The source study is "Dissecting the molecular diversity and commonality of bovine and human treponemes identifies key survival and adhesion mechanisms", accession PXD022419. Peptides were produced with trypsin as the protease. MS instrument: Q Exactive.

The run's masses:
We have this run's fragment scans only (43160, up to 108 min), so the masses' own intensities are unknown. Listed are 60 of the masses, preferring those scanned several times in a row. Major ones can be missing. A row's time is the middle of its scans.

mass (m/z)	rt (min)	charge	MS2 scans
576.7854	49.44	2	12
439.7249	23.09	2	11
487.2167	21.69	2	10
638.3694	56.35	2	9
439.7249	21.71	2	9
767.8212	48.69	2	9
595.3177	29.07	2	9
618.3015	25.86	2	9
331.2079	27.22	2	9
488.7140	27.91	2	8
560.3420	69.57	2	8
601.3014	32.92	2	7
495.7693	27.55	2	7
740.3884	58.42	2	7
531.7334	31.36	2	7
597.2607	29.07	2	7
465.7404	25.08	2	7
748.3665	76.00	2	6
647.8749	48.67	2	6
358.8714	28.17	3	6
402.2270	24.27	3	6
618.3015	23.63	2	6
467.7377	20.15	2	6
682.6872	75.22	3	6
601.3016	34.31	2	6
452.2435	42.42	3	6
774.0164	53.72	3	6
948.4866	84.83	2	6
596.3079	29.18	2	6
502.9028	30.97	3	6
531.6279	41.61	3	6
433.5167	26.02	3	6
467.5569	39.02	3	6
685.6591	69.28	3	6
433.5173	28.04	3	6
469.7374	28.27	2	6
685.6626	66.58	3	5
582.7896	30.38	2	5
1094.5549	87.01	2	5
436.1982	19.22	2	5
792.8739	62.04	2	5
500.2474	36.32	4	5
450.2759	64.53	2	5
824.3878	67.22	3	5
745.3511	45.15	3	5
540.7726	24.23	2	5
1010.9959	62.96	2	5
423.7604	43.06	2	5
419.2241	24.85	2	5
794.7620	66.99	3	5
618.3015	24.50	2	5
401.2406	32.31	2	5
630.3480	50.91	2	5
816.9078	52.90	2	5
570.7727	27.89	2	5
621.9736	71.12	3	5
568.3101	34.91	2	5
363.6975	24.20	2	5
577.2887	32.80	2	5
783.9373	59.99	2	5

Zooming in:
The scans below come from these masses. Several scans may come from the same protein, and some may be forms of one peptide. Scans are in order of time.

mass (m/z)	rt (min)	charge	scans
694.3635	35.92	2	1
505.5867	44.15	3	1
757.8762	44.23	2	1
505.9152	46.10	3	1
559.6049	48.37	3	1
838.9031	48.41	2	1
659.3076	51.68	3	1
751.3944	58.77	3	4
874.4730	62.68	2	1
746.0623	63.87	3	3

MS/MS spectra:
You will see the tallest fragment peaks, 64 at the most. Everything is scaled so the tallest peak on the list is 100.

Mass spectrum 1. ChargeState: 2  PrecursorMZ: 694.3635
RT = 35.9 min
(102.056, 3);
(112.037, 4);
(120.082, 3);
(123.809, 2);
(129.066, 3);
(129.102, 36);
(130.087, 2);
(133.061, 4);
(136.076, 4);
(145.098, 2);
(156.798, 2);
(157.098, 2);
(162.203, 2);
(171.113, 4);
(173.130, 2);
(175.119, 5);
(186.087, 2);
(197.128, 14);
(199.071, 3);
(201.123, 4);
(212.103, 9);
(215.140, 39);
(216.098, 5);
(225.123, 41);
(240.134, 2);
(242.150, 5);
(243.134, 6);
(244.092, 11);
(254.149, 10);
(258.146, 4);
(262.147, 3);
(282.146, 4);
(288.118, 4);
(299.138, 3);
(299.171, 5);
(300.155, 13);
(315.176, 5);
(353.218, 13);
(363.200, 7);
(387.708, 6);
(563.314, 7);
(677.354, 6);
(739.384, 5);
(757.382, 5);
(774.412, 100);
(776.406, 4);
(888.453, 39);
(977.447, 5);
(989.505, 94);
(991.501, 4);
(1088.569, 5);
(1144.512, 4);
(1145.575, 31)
Peptide matches:
* ELGVTNPNSLTSR [high]
Peaks accounted for: 774.41 [y7] | 989.51 [y9] | 225.12 [b2-H2O] | 215.14 [a2] | 888.45 [y8] | 129.10 [internal GV-CO] | 1145.58 [y11] | 300.16 [b3] | 212.10 [internal NP] | 563.31 [y5] | 363.20 [y3] | 387.71 [y7^2] | 243.13 [b2] | 677.35 [y6] | 175.12 [y1] | 1088.57 [y10] | 216.10 [internal TN] | 757.38 [y7-NH3] | 201.12 [internal VT] | 282.15 [b3-H2O] | 171.11 [internal LG] | 258.15 [internal GVT] | 102.06 [a1] | 262.15 [y2] | 157.10 [internal GV] | 173.13 [internal VT-CO] | 240.13 [internal GVT-H2O]

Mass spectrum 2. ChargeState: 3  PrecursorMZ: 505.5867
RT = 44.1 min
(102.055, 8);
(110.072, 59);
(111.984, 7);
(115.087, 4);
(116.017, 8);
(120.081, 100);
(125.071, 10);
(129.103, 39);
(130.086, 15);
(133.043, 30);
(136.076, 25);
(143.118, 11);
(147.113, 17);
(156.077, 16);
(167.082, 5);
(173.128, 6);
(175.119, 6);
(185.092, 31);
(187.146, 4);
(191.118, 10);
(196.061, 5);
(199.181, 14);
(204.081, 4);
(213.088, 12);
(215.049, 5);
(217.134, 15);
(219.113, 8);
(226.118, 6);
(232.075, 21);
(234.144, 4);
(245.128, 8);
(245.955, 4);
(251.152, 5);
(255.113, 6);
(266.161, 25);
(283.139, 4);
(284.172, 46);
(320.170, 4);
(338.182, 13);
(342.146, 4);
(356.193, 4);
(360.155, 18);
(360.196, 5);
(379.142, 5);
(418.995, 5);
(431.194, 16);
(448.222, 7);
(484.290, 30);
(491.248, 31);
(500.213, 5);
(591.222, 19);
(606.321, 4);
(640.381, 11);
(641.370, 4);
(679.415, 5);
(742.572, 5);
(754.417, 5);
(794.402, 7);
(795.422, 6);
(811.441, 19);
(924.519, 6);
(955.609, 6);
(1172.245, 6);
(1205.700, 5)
Peptide matches:
* DPFAC[Carbamidomethyl]IGNGVSLHK [high]
Peaks accounted for: 120.08 [imm F] | 110.07 [imm H] | 284.17 [y2] | 129.10 [y1-H2O] | 185.09 [a2] | 484.29 [y4] | 133.04 [imm C(cam)] | 266.16 [y2-H2O] | 232.08 [internal AC[Carbamidomethyl]] | 811.44 [y8] | 591.22 [b5] | 360.16 [b3] | 147.11 [y1] | 431.19 [b4] | 217.13 [internal PF-CO] | 130.09 [y1-NH3] | 338.18 [internal SLH] | 213.09 [b2] | 640.38 [y6] | 191.12 [internal FA-CO] | 245.13 [internal PF] | 219.11 [internal FA] | 794.40 [y8-NH3] | 924.52 [y9] | 379.14 [internal FAC[Carbamidomethyl]] | 754.42 [y7] | 251.15 [internal LH] | 342.15 [b3-H2O] | 320.17 [internal SLH-H2O] | 204.08 [internal AC[Carbamidomethyl]-CO]

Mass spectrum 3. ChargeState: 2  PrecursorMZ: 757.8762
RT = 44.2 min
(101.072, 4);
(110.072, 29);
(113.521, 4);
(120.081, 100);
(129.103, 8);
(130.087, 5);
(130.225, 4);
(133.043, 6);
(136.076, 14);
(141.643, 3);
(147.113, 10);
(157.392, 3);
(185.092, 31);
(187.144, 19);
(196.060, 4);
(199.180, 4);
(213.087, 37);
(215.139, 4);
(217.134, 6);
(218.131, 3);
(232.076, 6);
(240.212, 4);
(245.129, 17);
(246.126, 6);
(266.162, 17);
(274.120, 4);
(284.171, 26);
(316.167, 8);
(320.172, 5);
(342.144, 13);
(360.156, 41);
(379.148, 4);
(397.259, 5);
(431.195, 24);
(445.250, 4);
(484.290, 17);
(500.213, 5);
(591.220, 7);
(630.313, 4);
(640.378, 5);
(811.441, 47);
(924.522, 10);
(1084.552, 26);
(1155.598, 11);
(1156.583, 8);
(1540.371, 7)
The same neutral mass as scan 2, in a different charge state and at about the same time. Recurring here: that scan's b4, b5, y1, y2, y4, y6, y8 and y9.
Peptide matches:
* DPFAC[Carbamidomethyl]IGNGVSLHK [high]
Peaks accounted for: 120.08 [imm F] | 811.44 [y8] | 360.16 [b3] | 213.09 [b2] | 185.09 [a2] | 110.07 [imm H] | 284.17 [y2] | 1084.55 [y10] | 431.20 [b4] | 266.16 [y2-H2O] | 245.13 [internal PF] | 484.29 [y4] | 342.14 [b3-H2O] | 1155.60 [y11] | 147.11 [y1] | 924.52 [y9] | 129.10 [y1-H2O] | 316.17 [internal PFA] | 591.22 [b5] | 133.04 [imm C(cam)] | 217.13 [internal PF-CO] | 232.08 [internal AC[Carbamidomethyl]] | 246.13 [internal C[Carbamidomethyl]I-CO] | 397.26 [y3] | 130.09 [y1-NH3] | 640.38 [y6] | 274.12 [internal C[Carbamidomethyl]I]

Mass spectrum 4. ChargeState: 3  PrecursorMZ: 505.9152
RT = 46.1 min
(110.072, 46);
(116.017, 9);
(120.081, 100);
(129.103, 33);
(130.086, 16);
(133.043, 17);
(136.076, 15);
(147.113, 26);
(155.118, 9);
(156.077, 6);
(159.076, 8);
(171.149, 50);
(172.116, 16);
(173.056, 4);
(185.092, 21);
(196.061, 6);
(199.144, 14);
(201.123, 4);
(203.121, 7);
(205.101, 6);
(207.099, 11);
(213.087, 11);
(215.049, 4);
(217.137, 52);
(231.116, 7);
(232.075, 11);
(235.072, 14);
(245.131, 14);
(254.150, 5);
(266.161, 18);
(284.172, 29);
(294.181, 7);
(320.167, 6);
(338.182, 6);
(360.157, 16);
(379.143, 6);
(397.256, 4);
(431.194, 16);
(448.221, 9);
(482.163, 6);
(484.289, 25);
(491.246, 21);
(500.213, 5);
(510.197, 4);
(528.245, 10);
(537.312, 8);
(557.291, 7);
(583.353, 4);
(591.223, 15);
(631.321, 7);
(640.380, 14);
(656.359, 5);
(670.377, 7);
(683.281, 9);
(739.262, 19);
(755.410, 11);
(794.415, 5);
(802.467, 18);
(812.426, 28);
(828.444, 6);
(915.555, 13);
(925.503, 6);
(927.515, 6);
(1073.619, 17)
Relative to scan 2, this peptide measures about 0.99 Da heavier. Recurring here: scan 2's b2, b3, b4, b5, y1, y2, y4 and y6. Moved by the same mass: scan 2's y7 to 755.41, y8 to 812.43, y9 to 925.50.
Peptide matches:
* DPFAC[Carbamidomethyl]IGN[Deamidated]GVSLHK [high]
Peaks accounted for: 120.08 [imm F] | 110.07 [imm H] | 129.10 [y1-H2O] | 284.17 [y2] | 812.43 [y8] | 147.11 [y1] | 484.29 [y4] | 185.09 [a2] | 266.16 [y2-H2O] | 133.04 [imm C(cam)] | 360.16 [b3] | 130.09 [y1-NH3] | 431.19 [b4] | 591.22 [b5] | 640.38 [y6] | 245.13 [internal PF] | 213.09 [b2] | 232.08 [internal AC[Carbamidomethyl]] | 755.41 [y7] | 925.50 [y9] | 379.14 [internal FAC[Carbamidomethyl]] | 338.18 [internal SLH] | 794.42 [y8-H2O] | 397.26 [y3] | 173.06 [internal GN[Deamidated]] | 201.12 [internal SL] | 583.35 [y5]

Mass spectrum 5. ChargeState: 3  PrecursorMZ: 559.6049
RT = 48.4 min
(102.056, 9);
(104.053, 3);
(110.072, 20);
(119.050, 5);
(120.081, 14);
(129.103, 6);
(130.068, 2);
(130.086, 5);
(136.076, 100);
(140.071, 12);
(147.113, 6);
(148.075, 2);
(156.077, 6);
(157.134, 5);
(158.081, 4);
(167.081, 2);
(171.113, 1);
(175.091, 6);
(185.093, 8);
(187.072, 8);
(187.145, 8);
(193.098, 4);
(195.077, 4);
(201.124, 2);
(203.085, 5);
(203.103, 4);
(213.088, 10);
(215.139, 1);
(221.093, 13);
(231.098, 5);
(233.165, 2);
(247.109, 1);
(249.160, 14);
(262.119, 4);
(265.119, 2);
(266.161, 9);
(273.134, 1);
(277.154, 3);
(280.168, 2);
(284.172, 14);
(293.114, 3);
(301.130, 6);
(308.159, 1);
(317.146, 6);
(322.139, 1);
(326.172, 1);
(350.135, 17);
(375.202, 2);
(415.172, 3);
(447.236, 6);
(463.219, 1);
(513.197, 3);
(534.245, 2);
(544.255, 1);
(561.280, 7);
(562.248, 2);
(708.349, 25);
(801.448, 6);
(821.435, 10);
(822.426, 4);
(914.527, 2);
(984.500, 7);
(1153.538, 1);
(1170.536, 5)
Peptide matches:
* ETIYGEYIFNYHK [high]
Peaks accounted for: 136.08 [imm Y] | 708.35 [y5] | 110.07 [imm H] | 350.14 [internal YGE] | 284.17 [y2] | 249.16 [internal IY-CO] | 120.08 [imm F] | 221.09 [internal YG] | 213.09 [b2-H2O] | 821.44 [y6] | 102.06 [a1] | 266.16 [y2-H2O] | 187.07 [internal GE] | 187.15 [internal TI-CO] | 561.28 [y4] | 984.50 [y7] | 147.11 [y1] | 301.13 [internal YH] | 447.24 [y3] | 129.10 [y1-H2O] | 231.10 [b2] | 130.09 [y1-NH3] | 262.12 [internal FN] | 203.10 [a2] | 193.10 [internal YG-CO] | 513.20 [internal YGEY] | 293.11 [internal EY] | 277.15 [internal IY] | 415.17 [internal NYH] | 265.12 [internal EY-CO] | 375.20 [internal IFN] | 1153.54 [y9-NH3] | 273.13 [internal YH-CO] | 544.26 [y4-NH3] | 215.14 [internal TI] | 463.22 [internal IYGE] | 326.17 [b3-H2O]

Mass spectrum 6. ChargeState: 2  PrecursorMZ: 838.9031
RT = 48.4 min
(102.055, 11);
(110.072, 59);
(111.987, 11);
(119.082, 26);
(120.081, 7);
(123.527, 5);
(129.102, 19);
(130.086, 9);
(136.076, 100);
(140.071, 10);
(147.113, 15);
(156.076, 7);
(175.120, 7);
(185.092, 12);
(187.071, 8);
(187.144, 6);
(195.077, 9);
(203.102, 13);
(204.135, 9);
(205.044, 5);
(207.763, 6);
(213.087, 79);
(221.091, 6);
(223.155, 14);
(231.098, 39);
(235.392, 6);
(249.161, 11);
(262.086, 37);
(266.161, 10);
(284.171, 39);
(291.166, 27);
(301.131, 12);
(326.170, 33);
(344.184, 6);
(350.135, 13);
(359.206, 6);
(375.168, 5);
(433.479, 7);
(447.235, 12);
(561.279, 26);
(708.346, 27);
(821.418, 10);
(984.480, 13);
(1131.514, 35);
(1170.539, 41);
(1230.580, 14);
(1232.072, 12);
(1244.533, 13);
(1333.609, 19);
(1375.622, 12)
Same neutral mass as scan 5, in a different charge state and at about the same time. Recurring here: that scan's b2, y1, y2, y3, y4, y5, y6 and y7.
Peptide matches:
* ETIYGEYIFNYHK [high]
Peaks accounted for: 136.08 [imm Y] | 213.09 [b2-H2O] | 110.07 [imm H] | 1170.54 [y9] | 284.17 [y2] | 231.10 [b2] | 326.17 [b3-H2O] | 708.35 [y5] | 561.28 [y4] | 129.10 [y1-H2O] | 1333.61 [y10] | 147.11 [y1] | 1230.58 [b10] | 350.14 [internal YGE] | 203.10 [a2] | 984.48 [y7] | 1375.62 [b11-H2O] | 447.24 [y3] | 301.13 [internal YH] | 102.06 [a1] | 821.42 [y6] | 266.16 [y2-H2O] | 130.09 [y1-NH3] | 187.07 [internal GE] | 120.08 [imm F] | 221.09 [internal YG] | 344.18 [b3]

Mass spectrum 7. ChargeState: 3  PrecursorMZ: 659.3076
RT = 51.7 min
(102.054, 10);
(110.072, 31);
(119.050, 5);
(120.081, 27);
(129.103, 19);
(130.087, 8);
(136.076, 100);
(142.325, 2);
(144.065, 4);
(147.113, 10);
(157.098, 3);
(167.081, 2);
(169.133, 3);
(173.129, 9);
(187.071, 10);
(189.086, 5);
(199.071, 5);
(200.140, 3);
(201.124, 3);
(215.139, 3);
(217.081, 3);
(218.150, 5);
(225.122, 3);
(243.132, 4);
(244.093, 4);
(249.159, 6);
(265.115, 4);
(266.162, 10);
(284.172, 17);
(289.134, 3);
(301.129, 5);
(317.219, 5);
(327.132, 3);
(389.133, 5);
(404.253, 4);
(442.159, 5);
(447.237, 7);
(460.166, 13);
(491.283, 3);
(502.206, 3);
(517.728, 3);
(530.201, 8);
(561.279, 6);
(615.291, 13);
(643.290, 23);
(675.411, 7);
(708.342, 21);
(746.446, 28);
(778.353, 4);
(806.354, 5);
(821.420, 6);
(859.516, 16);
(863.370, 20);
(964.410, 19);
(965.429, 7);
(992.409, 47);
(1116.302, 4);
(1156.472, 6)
Relative to scan 5, this peptide measures about 299.11 Da heavier. Recurring here: scan 5's y1, y2, y3, y4, y5 and y6. Moved by the same mass: that scan's b2 to 530.20 (b4 here).
Peptide matches:
* C[Pyro-carbamidomethyl]RETIYGEYIFNYHK [medium]
Peaks accounted for: 136.08 [imm Y] | 992.41 [b8] | 110.07 [imm H] | 120.08 [imm F] | 643.29 [b5] | 708.34 [y5] | 863.37 [b7] | 129.10 [y1-H2O] | 284.17 [y2] | 615.29 [a5] | 147.11 [y1] | 266.16 [y2-H2O] | 187.07 [internal GE] | 102.05 [imm E] | 530.20 [b4] | 130.09 [y1-NH3] | 447.24 [y3] | 821.42 [y6] | 561.28 [y4] | 301.13 [internal YH] | 806.35 [b6] | 778.35 [a6] | 502.21 [a4] | 215.14 [internal TI]

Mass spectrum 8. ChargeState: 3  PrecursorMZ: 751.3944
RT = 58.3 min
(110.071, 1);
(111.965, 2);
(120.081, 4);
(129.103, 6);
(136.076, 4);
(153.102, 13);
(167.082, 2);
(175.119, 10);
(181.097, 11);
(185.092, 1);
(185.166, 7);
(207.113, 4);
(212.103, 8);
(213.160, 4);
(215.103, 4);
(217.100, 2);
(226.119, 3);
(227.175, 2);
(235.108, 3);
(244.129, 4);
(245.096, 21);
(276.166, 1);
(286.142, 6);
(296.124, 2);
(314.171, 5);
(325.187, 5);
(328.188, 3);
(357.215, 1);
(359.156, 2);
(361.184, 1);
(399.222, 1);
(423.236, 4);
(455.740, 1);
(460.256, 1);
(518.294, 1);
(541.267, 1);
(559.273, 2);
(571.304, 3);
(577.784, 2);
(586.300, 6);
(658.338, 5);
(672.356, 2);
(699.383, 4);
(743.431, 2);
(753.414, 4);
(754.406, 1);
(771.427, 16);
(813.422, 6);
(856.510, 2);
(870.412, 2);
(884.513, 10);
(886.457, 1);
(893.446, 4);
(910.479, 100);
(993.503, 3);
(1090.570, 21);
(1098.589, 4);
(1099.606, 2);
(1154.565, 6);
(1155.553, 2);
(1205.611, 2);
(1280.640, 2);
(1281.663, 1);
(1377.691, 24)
Peptide matches:
* VLDKDSLLVDPM[Oxidation]PNLYFTR [high]
Peaks accounted for: 910.48 [y7] | 245.10 [internal PM[Oxidation]] | 1090.57 [y9-CH4SO] | 771.43 [b7] | 884.51 [b8] | 175.12 [y1] | 212.10 [internal PN] | 185.17 [a2] | 1154.57 [y9] | 586.30 [y4] | 813.42 [y6] | 325.19 [internal PNL] | 658.34 [b6] | 753.41 [b7-H2O] | 213.16 [b2] | 699.38 [y5] | 215.10 [internal VD] | 423.24 [y3] | 136.08 [imm Y] | 120.08 [imm F] | 893.45 [y7-NH3] | 1098.59 [b10] | 244.13 [internal DK] | 328.19 [b3] | 571.30 [b5] | 217.10 [internal PM[Oxidation]-CO] | 577.78 [y9^2] | 743.43 [a7] | 359.16 [internal DKD] | 856.51 [a8] | 227.18 [internal LL] | 357.22 [internal LDK] | 754.41 [b7-NH3] | 276.17 [y2] | 455.74 [y7^2]

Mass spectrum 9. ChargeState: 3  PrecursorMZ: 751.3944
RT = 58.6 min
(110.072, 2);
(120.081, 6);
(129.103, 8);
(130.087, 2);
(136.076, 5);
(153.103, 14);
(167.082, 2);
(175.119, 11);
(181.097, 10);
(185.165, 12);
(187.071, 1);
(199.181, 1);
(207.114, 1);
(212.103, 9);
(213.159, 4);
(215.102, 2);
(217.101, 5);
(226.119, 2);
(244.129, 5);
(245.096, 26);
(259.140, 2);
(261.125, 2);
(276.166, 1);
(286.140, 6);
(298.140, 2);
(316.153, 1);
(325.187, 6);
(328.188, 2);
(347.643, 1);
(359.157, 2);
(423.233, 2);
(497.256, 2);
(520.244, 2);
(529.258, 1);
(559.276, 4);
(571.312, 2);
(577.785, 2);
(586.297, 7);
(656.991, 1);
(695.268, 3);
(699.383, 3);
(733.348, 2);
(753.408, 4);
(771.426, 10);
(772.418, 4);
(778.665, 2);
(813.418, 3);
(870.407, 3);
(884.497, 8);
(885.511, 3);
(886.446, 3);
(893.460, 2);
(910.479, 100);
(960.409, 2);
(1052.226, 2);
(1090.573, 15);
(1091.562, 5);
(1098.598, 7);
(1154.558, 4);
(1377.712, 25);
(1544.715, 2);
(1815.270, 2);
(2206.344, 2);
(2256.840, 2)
Same precursor as scan 8 and at about the same time. Shared peaks include that scan's y2, y3, y4, y5, y6, y7, y9 and y9^2.
Peptide matches:
* VLDKDSLLVDPM[Oxidation]PNLYFTR [high]
Peaks accounted for: 910.48 [y7] | 245.10 [internal PM[Oxidation]] | 1090.57 [y9-CH4SO] | 185.17 [a2] | 175.12 [y1] | 771.43 [b7] | 212.10 [internal PN] | 884.50 [b8] | 1098.60 [b10] | 586.30 [y4] | 120.08 [imm F] | 325.19 [internal PNL] | 244.13 [internal DK] | 136.08 [imm Y] | 217.10 [internal PM[Oxidation]-CO] | 213.16 [b2] | 753.41 [b7-H2O] | 1154.56 [y9] | 699.38 [y5] | 813.42 [y6] | 571.31 [b5] | 423.23 [y3] | 893.46 [y7-NH3] | 298.14 [internal DSL-H2O] | 328.19 [b3] | 577.79 [y9^2] | 259.14 [y2-NH3] | 359.16 [internal DKD] | 215.10 [internal VD] | 529.26 [y8^2] | 276.17 [y2] | 316.15 [internal DSL]

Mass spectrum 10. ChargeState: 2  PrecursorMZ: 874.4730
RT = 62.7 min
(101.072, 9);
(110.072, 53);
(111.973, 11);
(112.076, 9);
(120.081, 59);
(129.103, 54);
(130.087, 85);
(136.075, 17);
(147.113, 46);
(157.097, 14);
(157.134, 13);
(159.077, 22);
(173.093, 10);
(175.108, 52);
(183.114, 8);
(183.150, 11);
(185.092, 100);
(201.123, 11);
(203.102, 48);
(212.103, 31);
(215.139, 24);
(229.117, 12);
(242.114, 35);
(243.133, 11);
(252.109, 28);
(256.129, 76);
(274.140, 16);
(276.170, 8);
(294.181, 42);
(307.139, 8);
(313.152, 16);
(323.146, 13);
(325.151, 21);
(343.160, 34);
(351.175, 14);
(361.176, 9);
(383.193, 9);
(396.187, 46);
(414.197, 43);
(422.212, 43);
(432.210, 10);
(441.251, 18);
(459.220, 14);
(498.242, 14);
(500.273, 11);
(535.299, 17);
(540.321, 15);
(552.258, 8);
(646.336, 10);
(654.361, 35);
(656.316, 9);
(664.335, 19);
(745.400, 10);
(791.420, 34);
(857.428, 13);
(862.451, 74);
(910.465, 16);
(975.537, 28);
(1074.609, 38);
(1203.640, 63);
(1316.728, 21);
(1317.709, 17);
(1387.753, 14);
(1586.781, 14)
Peptide matches:
* TTASAIEVLAHNVFFK [high]
Peaks accounted for: 185.09 [b2-H2O] | 130.09 [y1-NH3] | 256.13 [b3-H2O] | 862.45 [y7] | 1203.64 [y10] | 120.08 [imm F] | 129.10 [y1-H2O] | 110.07 [imm H] | 175.11 [a2] | 203.10 [b2] | 147.11 [y1] | 422.21 [internal AHNV] | 414.20 [b5-H2O] | 294.18 [y2] | 1074.61 [y9] | 654.36 [y5] | 343.16 [b4-H2O] | 791.42 [y6] | 252.11 [internal HN] | 975.54 [y8] | 215.14 [internal IE-CO] | 159.08 [internal AS] | 1316.73 [y11] | 441.25 [y3] | 274.14 [b3] | 540.32 [y4] | 498.24 [internal HNVF] | 351.18 [internal HNV] | 1387.75 [y12] | 323.15 [internal AHN] | 229.12 [internal EV] | 243.13 [internal IE] | 201.12 [internal EV-CO] | 432.21 [b5] | 173.09 [internal TA] | 656.32 [b7-H2O] | 361.18 [b4] | 276.17 [y2-H2O]

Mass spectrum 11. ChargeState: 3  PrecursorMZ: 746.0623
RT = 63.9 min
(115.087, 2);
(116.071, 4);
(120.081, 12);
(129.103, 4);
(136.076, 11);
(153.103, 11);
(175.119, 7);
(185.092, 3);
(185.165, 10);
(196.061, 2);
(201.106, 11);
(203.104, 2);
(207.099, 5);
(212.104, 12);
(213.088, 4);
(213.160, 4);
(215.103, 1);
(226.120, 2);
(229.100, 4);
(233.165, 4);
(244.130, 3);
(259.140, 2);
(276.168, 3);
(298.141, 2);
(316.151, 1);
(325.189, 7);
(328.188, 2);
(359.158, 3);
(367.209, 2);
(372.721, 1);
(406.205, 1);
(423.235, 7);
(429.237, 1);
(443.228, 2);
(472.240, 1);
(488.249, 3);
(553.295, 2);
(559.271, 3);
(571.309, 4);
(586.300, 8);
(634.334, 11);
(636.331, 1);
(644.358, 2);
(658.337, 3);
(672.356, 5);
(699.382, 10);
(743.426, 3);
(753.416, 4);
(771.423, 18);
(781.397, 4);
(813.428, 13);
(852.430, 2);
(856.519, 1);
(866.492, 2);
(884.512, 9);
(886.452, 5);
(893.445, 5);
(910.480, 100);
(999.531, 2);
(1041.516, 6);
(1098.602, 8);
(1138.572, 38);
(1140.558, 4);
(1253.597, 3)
Compared with scan 8, the neutral mass is about 16.00 Da lighter. The peaks in common include that scan's b10, y1, y2, y3, y4, y5, y6 and y7. Shifted by that mass: that scan's y9 to 1138.57.
Peptide matches:
* VLDKDSLLVDPMPNLYFTR [high]
Peaks accounted for: 910.48 [y7] | 1138.57 [y9] | 771.42 [b7] | 813.43 [y6] | 212.10 [internal PN] | 120.08 [imm F] | 201.11 [internal PM-CO] | 136.08 [imm Y] | 699.38 [y5] | 185.17 [a2] | 884.51 [b8] | 586.30 [y4] | 1098.60 [b10] | 325.19 [internal PNL] | 175.12 [y1] | 423.24 [y3] | 1041.52 [y8] | 893.45 [y7-NH3] | 571.31 [b5] | 781.40 [y13-NH3^2] | 753.42 [b7-H2O] | 213.09 [internal DP] | 213.16 [b2] | 229.10 [internal PM] | 244.13 [internal DK] | 743.43 [a7] | 1253.60 [y10] | 185.09 [internal DP-CO] | 488.25 [internal PNLY] | 658.34 [b6] | 276.17 [y2] | 359.16 [internal DKD] | 259.14 [y2-NH3] | 328.19 [b3] | 866.49 [b8-H2O] | 298.14 [internal DSL-H2O] | 553.30 [b5-H2O] | 856.52 [a8] | 472.24 [internal LDKD] | 429.24 [internal DSLL] | 215.10 [internal VD] | 316.15 [internal DSL] | 406.21 [y3-NH3]

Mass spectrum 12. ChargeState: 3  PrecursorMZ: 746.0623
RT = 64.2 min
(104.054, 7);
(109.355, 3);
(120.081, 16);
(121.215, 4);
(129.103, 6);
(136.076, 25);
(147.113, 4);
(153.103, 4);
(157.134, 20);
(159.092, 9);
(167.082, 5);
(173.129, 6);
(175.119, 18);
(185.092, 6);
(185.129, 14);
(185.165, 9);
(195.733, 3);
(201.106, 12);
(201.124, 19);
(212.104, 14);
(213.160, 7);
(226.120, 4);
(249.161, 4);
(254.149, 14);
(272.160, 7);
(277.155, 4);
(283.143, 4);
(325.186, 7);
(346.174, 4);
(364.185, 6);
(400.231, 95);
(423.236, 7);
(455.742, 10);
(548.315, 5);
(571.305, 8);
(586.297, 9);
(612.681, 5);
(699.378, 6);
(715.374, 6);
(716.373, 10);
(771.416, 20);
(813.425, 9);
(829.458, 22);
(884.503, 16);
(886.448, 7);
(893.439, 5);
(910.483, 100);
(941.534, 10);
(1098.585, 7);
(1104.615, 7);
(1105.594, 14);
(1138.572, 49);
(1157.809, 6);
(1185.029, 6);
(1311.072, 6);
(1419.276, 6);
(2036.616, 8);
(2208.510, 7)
The same precursor as scan 11 and at about the same time. The peaks in common include scan 11's b10, y1, y3, y4, y5, y6, y7 and y9.
Peptide matches:
* VLDKDSLLVDPMPNLYFTR [high]
Peaks accounted for: 910.48 [y7] | 1138.57 [y9] | 136.08 [imm Y] | 771.42 [b7] | 201.12 [internal SL] | 175.12 [y1] | 884.50 [b8] | 120.08 [imm F] | 212.10 [internal PN] | 455.74 [y7^2] | 185.17 [a2] | 586.30 [y4] | 813.43 [y6] | 571.31 [b5] | 104.05 [imm M] | 213.16 [b2] | 325.19 [internal PNL] | 423.24 [y3] | 1098.59 [b10] | 699.38 [y5] | 173.13 [internal SL-CO] | 893.44 [y7-NH3] | 277.16 [b5-H2O^2]
Probably co-isolated: AISIYLLSLDPQR (2+), giving 185.13 [b2] | 272.16 [b3] | 400.23 [y3] | 715.37 [y6] | 941.53 [y8]

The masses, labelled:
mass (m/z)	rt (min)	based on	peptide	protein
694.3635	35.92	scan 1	ELGVTNPNSLTSR	arcA
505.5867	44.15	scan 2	DPFAC[Carbamidomethyl]IGNGVSLHK	arcA
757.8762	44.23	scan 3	DPFAC[Carbamidomethyl]IGNGVSLHK	arcA
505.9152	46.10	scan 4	DPFAC[Carbamidomethyl]IGN[Deamidated]GVSLHK	arcA
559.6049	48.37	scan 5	ETIYGEYIFNYHK	arcA
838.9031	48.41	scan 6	ETIYGEYIFNYHK	arcA
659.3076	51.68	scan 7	C[Pyro-carbamidomethyl]RETIYGEYIFNYHK (uncertain)	arcA, if the peptide is right
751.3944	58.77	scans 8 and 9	VLDKDSLLVDPM[Oxidation]PNLYFTR	arcA
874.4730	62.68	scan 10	TTASAIEVLAHNVFFK	arcA
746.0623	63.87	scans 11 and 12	VLDKDSLLVDPMPNLYFTR	arcA

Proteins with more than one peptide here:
- Scans 1, 2, 3, 4, 5, 6, 8, 9, 10, 11 and 12: 5 peptides of Arginine deiminase (arcA, S6A2A1, Treponema pedis). These scans cover residues 130-175, 184-196 and 235-250 of its 409 residues. Scan 7 may belong here too.